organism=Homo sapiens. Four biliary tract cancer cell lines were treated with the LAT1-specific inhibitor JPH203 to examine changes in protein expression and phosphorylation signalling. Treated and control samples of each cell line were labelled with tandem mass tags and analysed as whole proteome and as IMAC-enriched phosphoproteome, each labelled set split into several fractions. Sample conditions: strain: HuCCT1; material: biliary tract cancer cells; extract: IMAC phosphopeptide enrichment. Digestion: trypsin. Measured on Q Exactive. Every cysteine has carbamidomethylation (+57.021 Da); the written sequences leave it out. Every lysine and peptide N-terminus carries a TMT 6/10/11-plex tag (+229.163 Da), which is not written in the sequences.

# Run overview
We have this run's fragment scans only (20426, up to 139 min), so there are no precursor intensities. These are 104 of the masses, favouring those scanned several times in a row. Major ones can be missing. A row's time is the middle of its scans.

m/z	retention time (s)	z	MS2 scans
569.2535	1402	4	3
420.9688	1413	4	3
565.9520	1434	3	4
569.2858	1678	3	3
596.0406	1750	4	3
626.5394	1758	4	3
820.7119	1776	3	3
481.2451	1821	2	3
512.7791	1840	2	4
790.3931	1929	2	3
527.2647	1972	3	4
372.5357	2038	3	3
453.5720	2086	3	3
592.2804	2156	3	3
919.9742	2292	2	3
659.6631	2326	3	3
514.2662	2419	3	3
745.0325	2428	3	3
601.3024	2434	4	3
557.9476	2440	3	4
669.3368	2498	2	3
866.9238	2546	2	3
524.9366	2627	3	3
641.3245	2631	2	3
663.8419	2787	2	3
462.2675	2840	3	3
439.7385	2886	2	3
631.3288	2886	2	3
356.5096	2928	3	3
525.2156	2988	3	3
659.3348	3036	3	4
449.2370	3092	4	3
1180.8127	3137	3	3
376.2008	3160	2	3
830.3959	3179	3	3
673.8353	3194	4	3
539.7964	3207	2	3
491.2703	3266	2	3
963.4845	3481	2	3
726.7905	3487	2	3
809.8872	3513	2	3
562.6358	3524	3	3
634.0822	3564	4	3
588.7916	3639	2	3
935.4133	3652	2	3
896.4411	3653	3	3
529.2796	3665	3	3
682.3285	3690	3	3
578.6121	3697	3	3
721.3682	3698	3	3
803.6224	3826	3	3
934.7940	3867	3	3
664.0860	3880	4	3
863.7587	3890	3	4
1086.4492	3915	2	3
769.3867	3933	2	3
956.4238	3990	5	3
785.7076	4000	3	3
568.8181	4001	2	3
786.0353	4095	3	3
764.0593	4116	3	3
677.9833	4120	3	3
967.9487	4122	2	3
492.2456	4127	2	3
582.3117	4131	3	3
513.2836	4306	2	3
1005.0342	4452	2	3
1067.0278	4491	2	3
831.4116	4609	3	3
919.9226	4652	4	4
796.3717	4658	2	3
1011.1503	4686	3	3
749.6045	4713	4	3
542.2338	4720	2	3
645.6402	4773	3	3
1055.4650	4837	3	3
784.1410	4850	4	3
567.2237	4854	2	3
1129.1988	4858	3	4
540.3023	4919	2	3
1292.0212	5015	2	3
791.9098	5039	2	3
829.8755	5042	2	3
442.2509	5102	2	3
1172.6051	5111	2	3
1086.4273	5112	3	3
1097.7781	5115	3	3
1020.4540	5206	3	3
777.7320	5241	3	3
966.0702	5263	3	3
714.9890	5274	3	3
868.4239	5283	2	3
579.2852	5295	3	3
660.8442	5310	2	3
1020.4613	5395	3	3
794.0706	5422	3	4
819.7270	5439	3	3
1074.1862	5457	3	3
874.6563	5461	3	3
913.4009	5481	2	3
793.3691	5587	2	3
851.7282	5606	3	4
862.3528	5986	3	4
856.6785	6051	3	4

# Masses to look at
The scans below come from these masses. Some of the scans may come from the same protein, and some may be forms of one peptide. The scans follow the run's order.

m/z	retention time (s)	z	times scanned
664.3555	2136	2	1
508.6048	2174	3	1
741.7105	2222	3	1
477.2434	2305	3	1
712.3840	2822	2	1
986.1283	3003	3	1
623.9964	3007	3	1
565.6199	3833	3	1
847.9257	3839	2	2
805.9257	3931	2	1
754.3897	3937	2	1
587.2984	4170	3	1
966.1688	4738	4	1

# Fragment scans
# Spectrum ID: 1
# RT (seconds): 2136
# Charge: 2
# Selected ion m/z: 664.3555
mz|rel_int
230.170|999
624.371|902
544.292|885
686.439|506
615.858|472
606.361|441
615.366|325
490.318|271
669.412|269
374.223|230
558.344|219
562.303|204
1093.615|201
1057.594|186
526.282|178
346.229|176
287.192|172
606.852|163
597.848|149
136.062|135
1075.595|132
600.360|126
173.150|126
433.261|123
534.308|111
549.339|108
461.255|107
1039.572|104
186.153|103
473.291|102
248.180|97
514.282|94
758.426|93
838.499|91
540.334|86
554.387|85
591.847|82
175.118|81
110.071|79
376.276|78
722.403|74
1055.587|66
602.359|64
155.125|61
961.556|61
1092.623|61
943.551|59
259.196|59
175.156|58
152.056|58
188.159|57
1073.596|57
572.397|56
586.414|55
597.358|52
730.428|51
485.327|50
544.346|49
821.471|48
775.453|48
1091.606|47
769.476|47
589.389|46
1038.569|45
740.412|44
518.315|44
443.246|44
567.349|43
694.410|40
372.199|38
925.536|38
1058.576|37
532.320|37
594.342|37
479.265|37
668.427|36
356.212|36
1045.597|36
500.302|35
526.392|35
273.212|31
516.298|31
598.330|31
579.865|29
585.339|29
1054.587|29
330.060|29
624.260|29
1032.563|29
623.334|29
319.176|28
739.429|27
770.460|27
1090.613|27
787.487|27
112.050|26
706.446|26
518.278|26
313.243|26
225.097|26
Top candidate: GSST[Phospho]PVKN (confidence 70%); or GSS[Phospho]TPVKN (confidence 25%)
From: Dynactin subunit 6 (DCTN6, O00399)
Peak annotations under the best match:
490.32: y2 +KN
589.39: y3 +V
686.44: y4 +P
287.19: b1 +G
374.22: b2 +S
461.26: b3 +S
598.33: b7(2+)
473.29: y2-NH3
668.43: y4-H2O
669.41: y4-NH3
769.48: y5-H3PO4
356.21: b2-H2O
443.25: b3-H2O
544.29: b4-H3PO4
624.26: b4-H2O
740.41: b6-H3PO4
549.34: b7-H3PO4(2+)
259.20: a1
346.23: a2
433.26: a3
615.37: precursor-H3PO4(2+)
554.39: internal-PVK
230.17: whole tag

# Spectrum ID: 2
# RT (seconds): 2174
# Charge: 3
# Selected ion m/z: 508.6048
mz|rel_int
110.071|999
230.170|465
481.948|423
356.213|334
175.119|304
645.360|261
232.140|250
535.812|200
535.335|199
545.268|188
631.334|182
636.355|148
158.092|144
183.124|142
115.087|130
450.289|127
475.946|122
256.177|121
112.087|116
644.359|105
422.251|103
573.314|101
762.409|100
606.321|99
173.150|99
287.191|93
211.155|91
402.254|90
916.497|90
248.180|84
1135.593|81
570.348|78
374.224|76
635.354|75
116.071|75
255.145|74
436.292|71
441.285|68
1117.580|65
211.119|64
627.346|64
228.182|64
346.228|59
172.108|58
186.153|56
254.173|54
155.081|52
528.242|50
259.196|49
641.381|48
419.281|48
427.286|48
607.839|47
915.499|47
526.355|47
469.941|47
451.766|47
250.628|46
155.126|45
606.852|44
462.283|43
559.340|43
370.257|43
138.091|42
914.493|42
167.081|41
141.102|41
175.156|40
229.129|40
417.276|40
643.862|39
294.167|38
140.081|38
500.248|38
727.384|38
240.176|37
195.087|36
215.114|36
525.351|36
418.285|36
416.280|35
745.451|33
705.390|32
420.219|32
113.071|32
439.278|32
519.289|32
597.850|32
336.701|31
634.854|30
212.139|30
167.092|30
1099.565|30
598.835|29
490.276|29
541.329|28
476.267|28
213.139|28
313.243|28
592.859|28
Top candidate: GS[Phospho]PAKPSEGR (confidence 99%)
From: Isoform 2 of NADH dehydrogenase [ubiquinone] flavoprotein 3, mitochondrial (NDUFV3, P56181-2)
Peak annotations:
175.12: y1 +R
232.14: y2 +G
545.27: y5 +PSE
451.77: y6(2+) +K
535.81: y8(2+) +PA
287.19: b1 +G
490.28: b5(2+)
158.09: y1-NH3
215.11: y2-NH3
528.24: y5-NH3
356.21: b2-H3PO4
441.29: b5-H3PO4(2+)
573.31: b7-H2O(2+)
597.85: b8-H3PO4(2+)
259.20: a1
475.95: precursor-H3PO4(3+)
526.36: internal-PAK
112.09: imm R-NH3
230.17: whole tag

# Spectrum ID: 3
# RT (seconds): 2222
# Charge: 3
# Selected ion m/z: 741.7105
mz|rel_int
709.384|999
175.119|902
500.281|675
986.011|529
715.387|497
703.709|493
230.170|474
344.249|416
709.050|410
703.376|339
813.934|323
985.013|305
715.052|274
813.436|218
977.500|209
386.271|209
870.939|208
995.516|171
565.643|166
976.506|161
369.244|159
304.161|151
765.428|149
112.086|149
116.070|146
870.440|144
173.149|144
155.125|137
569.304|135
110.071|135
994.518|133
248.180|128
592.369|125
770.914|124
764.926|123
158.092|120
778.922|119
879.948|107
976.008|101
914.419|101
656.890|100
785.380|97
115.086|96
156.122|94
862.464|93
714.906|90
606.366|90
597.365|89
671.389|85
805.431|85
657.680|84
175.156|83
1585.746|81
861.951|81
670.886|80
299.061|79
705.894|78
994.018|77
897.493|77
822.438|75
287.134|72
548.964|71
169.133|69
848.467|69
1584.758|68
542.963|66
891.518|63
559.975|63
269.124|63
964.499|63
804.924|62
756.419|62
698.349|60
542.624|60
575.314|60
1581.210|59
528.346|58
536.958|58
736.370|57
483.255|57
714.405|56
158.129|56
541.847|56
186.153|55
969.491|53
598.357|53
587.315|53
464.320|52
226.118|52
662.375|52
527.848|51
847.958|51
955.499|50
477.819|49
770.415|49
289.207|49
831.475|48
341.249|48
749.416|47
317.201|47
Top candidate: RPNKQEESES[Phospho]PVER (confidence 99%)
From: SRSF protein kinase 1 (SRPK1, Q96SB4)
Peak annotations:
175.12: y1 +R
304.16: y2 +E
500.28: y4 +PV
386.27: b1 +R
597.37: b3 +PN
477.82: b4(2+) +K
541.85: b5(2+) +Q
606.37: b6(2+) +E
670.89: b7(2+) +E
714.41: b8(2+) +S
778.92: b9(2+) +E
158.09: y1-NH3
287.13: y2-NH3
483.26: y4-NH3
569.30: y5-H3PO4
698.35: y6-H3PO4
785.38: y7-H3PO4
914.42: y8-H3PO4
870.44: y13-H3PO4(2+)
662.38: b7-NH3(2+)
705.89: b8-NH3(2+)
770.42: b9-NH3(2+)
813.44: b10-H3PO4(2+)
976.01: b13-H3PO4(2+)
709.05: precursor-H3PO4(3+)
955.50: internal-PNKQEE
112.09: imm R-NH3
230.17: whole tag
671.39: b7(2+) M+1
709.38: precursor-H3PO4(3+) M+1
714.91: b8(2+) M+1
813.93: b10-H3PO4(2+) M+1
870.94: y13-H3PO4(2+) M+1
976.51: b13-H3PO4(2+) M+1

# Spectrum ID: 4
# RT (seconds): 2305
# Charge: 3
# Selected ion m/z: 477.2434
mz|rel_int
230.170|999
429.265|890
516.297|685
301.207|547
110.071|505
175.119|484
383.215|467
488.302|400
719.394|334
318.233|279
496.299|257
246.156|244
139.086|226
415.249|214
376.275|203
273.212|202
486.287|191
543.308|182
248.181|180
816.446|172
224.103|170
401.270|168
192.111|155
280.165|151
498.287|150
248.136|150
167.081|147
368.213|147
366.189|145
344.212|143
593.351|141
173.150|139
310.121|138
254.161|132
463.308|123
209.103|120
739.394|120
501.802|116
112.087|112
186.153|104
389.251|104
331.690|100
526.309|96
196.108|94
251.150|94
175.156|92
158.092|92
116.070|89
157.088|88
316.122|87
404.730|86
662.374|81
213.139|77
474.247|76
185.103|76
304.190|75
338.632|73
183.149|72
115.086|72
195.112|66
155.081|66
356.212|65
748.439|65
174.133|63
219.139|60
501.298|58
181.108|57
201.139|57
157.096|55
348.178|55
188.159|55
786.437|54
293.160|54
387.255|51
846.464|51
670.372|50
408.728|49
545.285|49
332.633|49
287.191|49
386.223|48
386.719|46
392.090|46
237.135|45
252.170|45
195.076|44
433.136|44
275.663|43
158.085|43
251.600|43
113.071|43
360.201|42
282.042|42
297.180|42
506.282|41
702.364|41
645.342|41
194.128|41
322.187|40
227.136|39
Top candidate: AQSPGS[Phospho]PLHAR (confidence 99%)
From: Protein Shroom2 (SHROOM2, Q13796)
Peak annotations:
175.12: y1 +R
246.16: y2 +A
383.22: y3 +H
192.11: y3(2+)
496.30: y4 +L
593.35: y5 +P
297.18: y5(2+)
301.21: b1 +A
429.27: b2 +Q
516.30: b3 +S
670.37: b5 +PG
158.09: y1-NH3
366.19: y3-NH3
662.37: y6-H3PO4
331.69: y6-H3PO4(2+)
719.39: y7-H3PO4
360.20: y7-H3PO4(2+)
816.45: y8-H3PO4
408.73: y8-H3PO4(2+)
498.29: b3-H2O
739.39: b6-H3PO4
273.21: a1
401.27: a2
488.30: a3
155.08: internal-PG
181.11: internal-HA-CO
209.10: internal-HA
251.15: internal-LH
322.19: internal-LHA
110.07: imm H
112.09: imm R-NH3
230.17: whole tag

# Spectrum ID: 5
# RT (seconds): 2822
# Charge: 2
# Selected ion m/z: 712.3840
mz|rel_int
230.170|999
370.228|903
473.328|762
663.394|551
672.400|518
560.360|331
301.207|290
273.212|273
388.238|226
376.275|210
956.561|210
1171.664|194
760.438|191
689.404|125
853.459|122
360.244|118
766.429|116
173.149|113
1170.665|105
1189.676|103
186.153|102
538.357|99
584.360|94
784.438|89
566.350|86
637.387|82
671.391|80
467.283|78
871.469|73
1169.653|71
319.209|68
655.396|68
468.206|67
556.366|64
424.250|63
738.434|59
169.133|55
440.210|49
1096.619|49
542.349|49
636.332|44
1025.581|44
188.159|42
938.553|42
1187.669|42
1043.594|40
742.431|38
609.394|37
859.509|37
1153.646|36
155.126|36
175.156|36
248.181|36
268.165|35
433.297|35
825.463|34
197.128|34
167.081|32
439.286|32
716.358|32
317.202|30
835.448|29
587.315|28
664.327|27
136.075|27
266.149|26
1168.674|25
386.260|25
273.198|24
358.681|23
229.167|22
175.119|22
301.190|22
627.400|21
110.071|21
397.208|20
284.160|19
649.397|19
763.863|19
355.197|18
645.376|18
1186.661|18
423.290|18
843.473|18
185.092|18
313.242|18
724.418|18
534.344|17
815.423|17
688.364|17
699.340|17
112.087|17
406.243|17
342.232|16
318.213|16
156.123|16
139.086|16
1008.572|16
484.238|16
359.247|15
Top candidate: AS[Phospho]PVAESPK (confidence 99%)
From: Polyhomeotic-like protein 1 (PHC1, P78364)
Peak annotations:
376.28: y1 +K
473.33: y2 +P
560.36: y3 +S
689.40: y4 +E
760.44: y5 +A
859.51: y6 +V
956.56: y7 +P
301.21: b1 +A
468.21: b2 +S[Phospho]
664.33: b4 +PV
359.25: y1-NH3
542.35: y3-H2O
671.39: y4-H2O
742.43: y5-H2O
938.55: y7-H2O
1025.58: y8-H3PO4
370.23: b2-H3PO4
467.28: b3-H3PO4
566.35: b4-H3PO4
637.39: b5-H3PO4
766.43: b6-H3PO4
853.46: b7-H3PO4
273.21: a1
440.21: a2
636.33: a4
663.39: precursor-H3PO4(2+)
167.08: internal-SP-H2O
169.13: internal-PV-CO
185.09: internal-SP
197.13: internal-PV
268.17: internal-PVA
397.21: internal-PVAE
484.24: internal-PVAES
230.17: whole tag

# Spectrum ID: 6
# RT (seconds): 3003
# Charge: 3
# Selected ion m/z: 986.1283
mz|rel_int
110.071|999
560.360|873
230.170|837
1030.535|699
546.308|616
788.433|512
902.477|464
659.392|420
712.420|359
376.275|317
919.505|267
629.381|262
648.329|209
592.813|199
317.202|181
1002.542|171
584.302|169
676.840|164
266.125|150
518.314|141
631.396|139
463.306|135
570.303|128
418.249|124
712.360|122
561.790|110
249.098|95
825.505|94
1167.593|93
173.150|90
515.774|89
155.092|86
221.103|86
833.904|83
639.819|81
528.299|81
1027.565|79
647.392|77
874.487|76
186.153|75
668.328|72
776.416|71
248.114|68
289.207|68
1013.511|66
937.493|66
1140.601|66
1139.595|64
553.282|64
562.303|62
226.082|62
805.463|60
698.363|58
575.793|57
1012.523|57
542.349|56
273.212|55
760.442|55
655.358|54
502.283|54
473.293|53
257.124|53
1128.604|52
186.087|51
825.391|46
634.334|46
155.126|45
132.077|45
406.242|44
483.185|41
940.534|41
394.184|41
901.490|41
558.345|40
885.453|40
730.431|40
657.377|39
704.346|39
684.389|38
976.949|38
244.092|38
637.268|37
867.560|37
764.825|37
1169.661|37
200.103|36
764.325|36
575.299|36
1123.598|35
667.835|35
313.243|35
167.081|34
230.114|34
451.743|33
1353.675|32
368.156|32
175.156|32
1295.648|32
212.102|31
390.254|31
Top candidate: STQIENQHQGAQDTSDLM[Oxidation]S[Phospho]PSK (confidence 75%); or STQIENQHQGAQDTS[Phospho]DLM[Oxidation]SPSK (confidence 15%); or STQIENQHQGAQDT[Phospho]SDLM[Oxidation]SPSK (confidence 10%)
From: Integrator complex subunit 10 (INTS10, Q9NVR2)
Peak annotations under the best match:
376.28: y1 +K
463.31: y2 +S
560.36: y3 +P
317.20: b1 +S
418.25: b2 +T
546.31: b3 +Q
659.39: b4 +I
788.43: b5 +E
902.48: b6 +N
1030.54: b7 +Q
1167.59: b8 +H
584.30: b8(2+)
1295.65: b9 +Q
648.33: b9(2+)
676.84: b10(2+) +G
712.36: b11(2+) +A
833.90: b13(2+) +QD
542.35: y3-H2O
629.38: y4-H3PO4
776.42: y5-H3PO4
528.30: b3-H2O
885.45: b6-NH3
1012.52: b7-H2O
1013.51: b7-NH3
575.30: b8-H2O(2+)
575.79: b8-NH3(2+)
639.82: b9-NH3(2+)
667.84: b10-H2O(2+)
668.33: b10-NH3(2+)
825.39: b13-NH3(2+)
976.95: b16-NH3(2+)
289.21: a1
390.25: a2
518.31: a3
631.40: a4
760.44: a5
874.49: a6
1002.54: a7
1139.60: a8
186.09: internal-QG
200.10: internal-AQ
212.10: internal-TQ-H2O
226.08: internal-EN-H2O
230.11: internal-TQ
244.09: internal-EN
257.12: internal-QGA
266.13: internal-QH
394.18: internal-QHQ
110.07: imm H
230.17: whole tag
1140.60: a8 M+1

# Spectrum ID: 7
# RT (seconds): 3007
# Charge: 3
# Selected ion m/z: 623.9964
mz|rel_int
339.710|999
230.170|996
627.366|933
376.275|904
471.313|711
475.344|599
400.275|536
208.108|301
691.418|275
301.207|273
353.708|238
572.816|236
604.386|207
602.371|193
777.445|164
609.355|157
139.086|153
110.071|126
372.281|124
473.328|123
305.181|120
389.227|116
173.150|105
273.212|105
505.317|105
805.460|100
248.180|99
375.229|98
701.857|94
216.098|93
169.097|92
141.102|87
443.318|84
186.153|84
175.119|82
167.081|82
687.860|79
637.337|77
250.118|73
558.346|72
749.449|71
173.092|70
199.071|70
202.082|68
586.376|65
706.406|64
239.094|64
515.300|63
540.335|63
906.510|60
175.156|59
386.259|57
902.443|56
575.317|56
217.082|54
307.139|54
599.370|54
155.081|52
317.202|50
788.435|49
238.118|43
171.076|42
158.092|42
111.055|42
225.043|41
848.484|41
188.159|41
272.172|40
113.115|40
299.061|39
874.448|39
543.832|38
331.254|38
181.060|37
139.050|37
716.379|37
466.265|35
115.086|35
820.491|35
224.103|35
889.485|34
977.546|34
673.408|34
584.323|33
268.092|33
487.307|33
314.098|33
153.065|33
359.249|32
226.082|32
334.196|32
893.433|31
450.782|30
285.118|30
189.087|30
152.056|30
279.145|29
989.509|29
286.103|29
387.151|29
Top candidate: AVASS[Phospho]PAATNSEVK (confidence 98%)
From: Calmodulin-regulated spectrin-associated protein 3 (CAMSAP3, Q9P1Y5)
Peak annotations:
376.28: y1 +K
475.34: y2 +V
604.39: y3 +E
691.42: y4 +S
805.46: y5 +N
906.51: y6 +T
977.55: y7 +A
301.21: b1 +A
400.28: b2 +V
471.31: b3 +A
558.35: b4 +S
893.43: b7 +S[Phospho]PA
359.25: y1-NH3
586.38: y3-H2O
673.41: y4-H2O
788.44: y5-NH3
889.49: y6-NH3
540.34: b4-H2O
627.37: b5-H3PO4
273.21: a1
372.28: a2
443.32: a3
141.10: internal-PA-CO
155.08: internal-AT-H2O
169.10: internal-PA
173.09: internal-AT
189.09: internal-SE-CO
199.07: internal-SE-H2O
202.08: internal-NS
216.10: internal-TN
217.08: internal-SE
230.17: whole tag

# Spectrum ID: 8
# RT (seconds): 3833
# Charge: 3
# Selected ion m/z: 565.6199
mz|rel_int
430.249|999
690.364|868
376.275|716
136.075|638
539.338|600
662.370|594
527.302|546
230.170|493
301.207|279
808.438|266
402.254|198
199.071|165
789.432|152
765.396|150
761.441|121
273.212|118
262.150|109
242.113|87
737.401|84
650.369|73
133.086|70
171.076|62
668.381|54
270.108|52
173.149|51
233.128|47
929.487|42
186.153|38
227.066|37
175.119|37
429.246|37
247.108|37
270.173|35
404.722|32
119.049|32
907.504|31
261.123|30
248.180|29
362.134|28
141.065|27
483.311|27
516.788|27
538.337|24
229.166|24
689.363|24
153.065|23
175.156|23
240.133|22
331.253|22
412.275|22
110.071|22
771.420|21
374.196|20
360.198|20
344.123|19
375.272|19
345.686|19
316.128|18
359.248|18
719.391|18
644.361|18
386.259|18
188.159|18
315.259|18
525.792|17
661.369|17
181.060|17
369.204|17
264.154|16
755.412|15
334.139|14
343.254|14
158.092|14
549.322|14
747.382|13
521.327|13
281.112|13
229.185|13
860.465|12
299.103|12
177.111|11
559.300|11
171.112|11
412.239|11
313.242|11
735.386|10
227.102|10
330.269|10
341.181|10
Top candidate: AEPYVAS[Phospho]EYK (confidence 99%)
From: Dedicator of cytokinesis protein 9 (DOCK9, Q9BZ29)
Peak annotations:
376.28: y1 +K
539.34: y2 +Y
270.17: y2(2+)
668.38: y3 +E
301.21: b1 +A
430.25: b2 +E
527.30: b3 +P
690.36: b4 +Y
789.43: b5 +V
860.47: b6 +A
359.25: y1-NH3
521.33: y2-H2O
650.37: y3-H2O
737.40: y4-H3PO4
369.20: y4-H3PO4(2+)
808.44: y5-H3PO4
404.72: y5-H3PO4(2+)
907.50: y6-H3PO4
412.24: b2-H2O
771.42: b5-H2O
929.49: b7-H3PO4
273.21: a1
402.25: a2
662.37: a4
761.44: a5
171.11: internal-VA
227.10: internal-EP
233.13: internal-PY-CO
261.12: internal-PY
136.08: imm Y
230.17: whole tag

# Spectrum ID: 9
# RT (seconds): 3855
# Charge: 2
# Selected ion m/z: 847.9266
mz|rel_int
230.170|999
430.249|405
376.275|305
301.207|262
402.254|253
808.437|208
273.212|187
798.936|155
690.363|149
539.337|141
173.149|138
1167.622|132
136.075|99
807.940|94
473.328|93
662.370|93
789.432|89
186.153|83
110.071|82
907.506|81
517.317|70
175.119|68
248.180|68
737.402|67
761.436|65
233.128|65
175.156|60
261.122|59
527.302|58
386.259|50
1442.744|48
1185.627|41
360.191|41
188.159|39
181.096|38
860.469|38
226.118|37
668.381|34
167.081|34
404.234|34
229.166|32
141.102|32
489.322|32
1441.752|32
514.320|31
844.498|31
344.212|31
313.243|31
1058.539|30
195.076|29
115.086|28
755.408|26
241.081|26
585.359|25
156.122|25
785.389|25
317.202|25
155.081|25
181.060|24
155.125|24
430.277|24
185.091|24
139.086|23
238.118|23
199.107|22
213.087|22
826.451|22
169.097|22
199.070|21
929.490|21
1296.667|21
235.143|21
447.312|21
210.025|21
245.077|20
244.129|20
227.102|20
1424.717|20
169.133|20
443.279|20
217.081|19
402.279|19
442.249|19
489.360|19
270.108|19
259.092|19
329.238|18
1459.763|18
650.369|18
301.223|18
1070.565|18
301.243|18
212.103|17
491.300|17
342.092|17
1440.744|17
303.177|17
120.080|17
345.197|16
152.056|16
The same neutral mass as scan 8, at another charge and at about the same time. Recurring here: scan 8's b2, b3, b4, b5, b6, y1, y2 and y3.
Top candidate: AEPYVAS[Phospho]EYK (confidence 99%)
From: Dedicator of cytokinesis protein 9 (DOCK9, Q9BZ29)
Peak annotations:
376.28: y1 +K
539.34: y2 +Y
668.38: y3 +E
301.21: b1 +A
430.25: b2 +E
527.30: b3 +P
690.36: b4 +Y
789.43: b5 +V
860.47: b6 +A
650.37: y3-H2O
737.40: y4-H3PO4
808.44: y5-H3PO4
907.51: y6-H3PO4
1070.57: y7-H3PO4
1167.62: y8-H3PO4
1296.67: y9-H3PO4
929.49: b7-H3PO4
1058.54: b8-H3PO4
273.21: a1
402.25: a2
662.37: a4
761.44: a5
798.94: precursor-H3PO4(2+)
199.11: internal-EP-CO
227.10: internal-EP
233.13: internal-PY-CO
261.12: internal-PY
360.19: internal-PYV
136.08: imm Y
230.17: whole tag

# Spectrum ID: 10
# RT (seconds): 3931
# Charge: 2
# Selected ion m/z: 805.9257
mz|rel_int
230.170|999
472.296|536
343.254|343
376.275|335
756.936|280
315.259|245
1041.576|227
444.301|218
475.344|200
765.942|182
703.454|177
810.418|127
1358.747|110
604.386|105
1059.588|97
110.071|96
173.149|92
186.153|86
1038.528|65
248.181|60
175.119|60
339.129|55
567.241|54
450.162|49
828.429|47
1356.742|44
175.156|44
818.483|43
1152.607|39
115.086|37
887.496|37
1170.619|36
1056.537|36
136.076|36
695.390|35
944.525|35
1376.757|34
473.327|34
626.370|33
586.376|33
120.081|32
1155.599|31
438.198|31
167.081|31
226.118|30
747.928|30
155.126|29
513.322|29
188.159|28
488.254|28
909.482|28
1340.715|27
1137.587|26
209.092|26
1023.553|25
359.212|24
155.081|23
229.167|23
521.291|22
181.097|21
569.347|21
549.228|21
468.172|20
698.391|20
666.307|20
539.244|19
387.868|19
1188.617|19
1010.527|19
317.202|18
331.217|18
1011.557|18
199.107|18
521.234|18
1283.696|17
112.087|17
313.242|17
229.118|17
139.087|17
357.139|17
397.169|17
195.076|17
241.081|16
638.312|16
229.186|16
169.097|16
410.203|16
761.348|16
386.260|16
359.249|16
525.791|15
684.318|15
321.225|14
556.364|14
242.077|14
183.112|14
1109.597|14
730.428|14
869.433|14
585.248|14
Top candidate: LEPGS[Phospho]DVEVK (confidence 99%)
From: ATPase family AAA domain-containing protein 2B (ATAD2B, Q9ULI0)
Peak annotations:
376.28: y1 +K
475.34: y2 +V
604.39: y3 +E
703.45: y4 +V
818.48: y5 +D
343.25: b1 +L
472.30: b2 +E
569.35: b3 +P
626.37: b4 +G
359.25: y1-NH3
586.38: y3-H2O
887.50: y6-H3PO4
944.53: y7-H3PO4
1041.58: y8-H3PO4
521.29: y8-H3PO4(2+)
1170.62: y9-H3PO4
695.39: b5-H3PO4
810.42: b6-H3PO4
909.48: b7-H3PO4
1038.53: b8-H3PO4
1137.59: b9-H3PO4
315.26: a1
444.30: a2
756.94: precursor-H3PO4(2+)
155.08: internal-PG
229.12: internal-VE
230.17: whole tag

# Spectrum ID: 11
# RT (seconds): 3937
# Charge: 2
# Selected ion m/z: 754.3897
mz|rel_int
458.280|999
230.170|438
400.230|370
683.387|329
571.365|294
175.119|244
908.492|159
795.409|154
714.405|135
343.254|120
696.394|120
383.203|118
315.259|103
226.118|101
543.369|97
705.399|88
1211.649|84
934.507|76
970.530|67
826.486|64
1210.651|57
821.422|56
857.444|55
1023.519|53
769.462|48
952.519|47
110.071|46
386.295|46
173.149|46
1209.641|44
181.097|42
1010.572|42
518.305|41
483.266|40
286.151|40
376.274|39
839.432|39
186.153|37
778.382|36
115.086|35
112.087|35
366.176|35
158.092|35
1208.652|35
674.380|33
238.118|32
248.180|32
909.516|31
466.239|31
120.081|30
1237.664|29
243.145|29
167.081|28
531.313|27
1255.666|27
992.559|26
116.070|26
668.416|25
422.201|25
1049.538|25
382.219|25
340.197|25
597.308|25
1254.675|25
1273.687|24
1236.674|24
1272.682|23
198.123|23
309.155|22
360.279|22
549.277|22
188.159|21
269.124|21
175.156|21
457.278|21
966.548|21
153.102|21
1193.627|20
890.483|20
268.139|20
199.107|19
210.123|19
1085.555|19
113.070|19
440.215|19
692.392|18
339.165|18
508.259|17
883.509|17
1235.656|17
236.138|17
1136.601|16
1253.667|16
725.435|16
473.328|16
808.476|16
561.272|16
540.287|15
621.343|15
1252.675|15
Top candidate: LDIPTGTT[Phospho]PQR (confidence 98%)
From: Kinesin-like protein KIF11 (KIF11, P52732)
Peak annotations:
175.12: y1 +R
400.23: y3 +PQ
343.25: b1 +L
458.28: b2 +D
571.37: b3 +I
668.42: b4 +P
769.46: b5 +T
826.49: b6 +G
158.09: y1-NH3
286.15: y2-NH3
382.22: y3-H2O
383.20: y3-NH3
483.27: y4-H3PO4
839.43: y8-H3PO4
952.52: y9-H3PO4
808.48: b6-H2O
909.52: b7-H2O
1010.57: b8-H3PO4
315.26: a1
543.37: a3
705.40: precursor-H3PO4(2+)
181.10: internal-PT-H2O
198.12: internal-PQ-CO
199.11: internal-PT
226.12: internal-PQ
112.09: imm R-NH3
230.17: whole tag

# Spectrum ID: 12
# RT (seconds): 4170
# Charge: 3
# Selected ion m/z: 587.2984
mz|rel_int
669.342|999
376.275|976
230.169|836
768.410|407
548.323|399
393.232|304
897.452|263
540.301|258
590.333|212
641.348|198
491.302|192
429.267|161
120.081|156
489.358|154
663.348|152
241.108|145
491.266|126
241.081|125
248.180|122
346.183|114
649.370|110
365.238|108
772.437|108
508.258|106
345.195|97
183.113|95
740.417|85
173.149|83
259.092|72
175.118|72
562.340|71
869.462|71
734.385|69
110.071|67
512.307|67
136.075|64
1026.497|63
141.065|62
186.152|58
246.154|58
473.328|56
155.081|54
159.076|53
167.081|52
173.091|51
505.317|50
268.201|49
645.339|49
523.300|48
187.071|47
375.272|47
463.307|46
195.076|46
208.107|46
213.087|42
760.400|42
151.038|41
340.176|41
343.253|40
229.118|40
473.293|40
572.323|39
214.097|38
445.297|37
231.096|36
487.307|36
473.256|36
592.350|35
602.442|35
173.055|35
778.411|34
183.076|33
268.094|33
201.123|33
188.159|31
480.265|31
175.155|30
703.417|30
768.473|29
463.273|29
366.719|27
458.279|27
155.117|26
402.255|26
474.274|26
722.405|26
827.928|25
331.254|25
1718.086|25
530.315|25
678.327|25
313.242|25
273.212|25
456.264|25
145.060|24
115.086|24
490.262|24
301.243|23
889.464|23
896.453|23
Top candidate: YFEVEEADGN[Deamidated]K (confidence 99%)
From: Oxygen-dependent coproporphyrinogen-III oxidase, mitochondrial (CPOX, P36551)
Peak annotations:
376.28: y1 +K
491.30: y2 +N[Deamidated]
246.15: y2(2+)
548.32: y3 +G
663.35: y4 +D
734.39: y5 +A
393.23: b1 +Y
540.30: b2 +F
669.34: b3 +E
768.41: b4 +V
897.45: b5 +E
1026.50: b6 +E
473.29: y2-H2O
474.27: y2-NH3
530.32: y3-H2O
645.34: y4-H2O
365.24: a1
512.31: a2
641.35: a3
740.42: a4
869.46: a5
145.06: internal-DG-CO
159.08: internal-AD-CO
173.06: internal-DG
187.07: internal-AD
201.12: internal-EV-CO
229.12: internal-EV
231.10: internal-EE-CO
241.08: internal-EE-H2O
259.09: internal-EE
120.08: imm F
136.08: imm Y
230.17: whole tag

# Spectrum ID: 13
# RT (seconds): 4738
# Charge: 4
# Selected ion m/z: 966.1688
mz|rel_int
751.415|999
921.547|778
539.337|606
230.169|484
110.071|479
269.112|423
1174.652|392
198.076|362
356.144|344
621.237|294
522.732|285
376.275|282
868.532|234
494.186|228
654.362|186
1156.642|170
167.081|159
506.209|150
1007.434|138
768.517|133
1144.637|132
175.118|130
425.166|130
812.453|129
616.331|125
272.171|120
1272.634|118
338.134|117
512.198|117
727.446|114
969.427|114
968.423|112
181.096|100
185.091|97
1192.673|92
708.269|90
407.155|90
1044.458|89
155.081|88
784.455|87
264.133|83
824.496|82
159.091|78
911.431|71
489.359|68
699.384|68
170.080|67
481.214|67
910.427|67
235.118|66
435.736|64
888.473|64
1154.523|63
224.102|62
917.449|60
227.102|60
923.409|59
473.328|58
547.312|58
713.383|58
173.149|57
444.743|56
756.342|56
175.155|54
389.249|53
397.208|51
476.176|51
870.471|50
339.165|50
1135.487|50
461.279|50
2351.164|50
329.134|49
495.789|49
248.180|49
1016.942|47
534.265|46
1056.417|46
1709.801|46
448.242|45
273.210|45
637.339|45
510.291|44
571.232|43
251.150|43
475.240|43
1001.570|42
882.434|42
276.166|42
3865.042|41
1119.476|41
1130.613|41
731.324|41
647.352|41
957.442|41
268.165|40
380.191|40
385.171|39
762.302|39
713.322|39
Top candidate: CDDS[Phospho]PRTPS[Phospho]N[Deamidated]TPSAEADWSPGLELHPDYK (confidence 45%); or CDDS[Phospho]PRTPSNT[Phospho]PSAEADWSPGLELHPDYK via the M+1 peak (confidence 10%)
From: Deoxynucleoside triphosphate triphosphohydrolase SAMHD1 (SAMHD1, Q9Y3Z3), if the peptide is right
Peak annotations under the best match:
376.28: y1 +K
539.34: y2 +Y
654.36: y3 +D
751.42: y4 +P
888.47: y5 +H
444.74: y5(2+)
1001.57: y6 +L
1130.61: y7 +E
699.38: y10(2+) +PGL
571.23: b7(2+)
637.34: y3-NH3
870.47: y5-H2O
435.74: y5-H2O(2+)
512.20: b6-NH3(2+)
762.30: b11-H3PO4(2+)
268.17: internal-PGL
380.19: internal-ELH
385.17: internal-PSAE
397.21: internal-PGLE
510.29: internal-PGLEL
647.35: internal-PGLELH
110.07: imm H
159.09: imm W
230.17: whole tag

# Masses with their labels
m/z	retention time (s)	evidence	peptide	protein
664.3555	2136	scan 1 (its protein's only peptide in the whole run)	GSST[Phospho]PVKN (site uncertain)	DCTN6 (rests on one peptide)
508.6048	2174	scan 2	GS[Phospho]PAKPSEGR	NDUFV3
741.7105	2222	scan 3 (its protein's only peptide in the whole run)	RPNKQEESES[Phospho]PVER	SRPK1 (rests on one peptide)
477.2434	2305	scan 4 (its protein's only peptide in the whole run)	AQSPGS[Phospho]PLHAR	SHROOM2 (rests on one peptide)
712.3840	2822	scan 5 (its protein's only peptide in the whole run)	AS[Phospho]PVAESPK	PHC1 (rests on one peptide)
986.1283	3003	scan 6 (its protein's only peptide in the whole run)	STQIENQHQGAQDTSDLM[Oxidation]S[Phospho]PSK (site uncertain)	INTS10 (rests on one peptide)
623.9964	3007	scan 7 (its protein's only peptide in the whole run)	AVASS[Phospho]PAATNSEVK	CAMSAP3 (rests on one peptide)
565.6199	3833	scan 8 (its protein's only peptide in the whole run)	AEPYVAS[Phospho]EYK	DOCK9 (rests on one peptide)
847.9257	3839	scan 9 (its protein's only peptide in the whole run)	AEPYVAS[Phospho]EYK	DOCK9 (rests on one peptide)
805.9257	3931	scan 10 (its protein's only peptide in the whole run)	LEPGS[Phospho]DVEVK	ATAD2B (rests on one peptide)
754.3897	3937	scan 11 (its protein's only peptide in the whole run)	LDIPTGTT[Phospho]PQR	KIF11 (rests on one peptide)
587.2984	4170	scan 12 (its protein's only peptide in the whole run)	YFEVEEADGN[Deamidated]K	CPOX (rests on one peptide)
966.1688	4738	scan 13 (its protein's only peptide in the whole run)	CDDS[Phospho]PRTPS[Phospho]N[Deamidated]TPSAEADWSPGLELHPDYK (only a guess)	SAMHD1, if the peptide is right (rests on one peptide)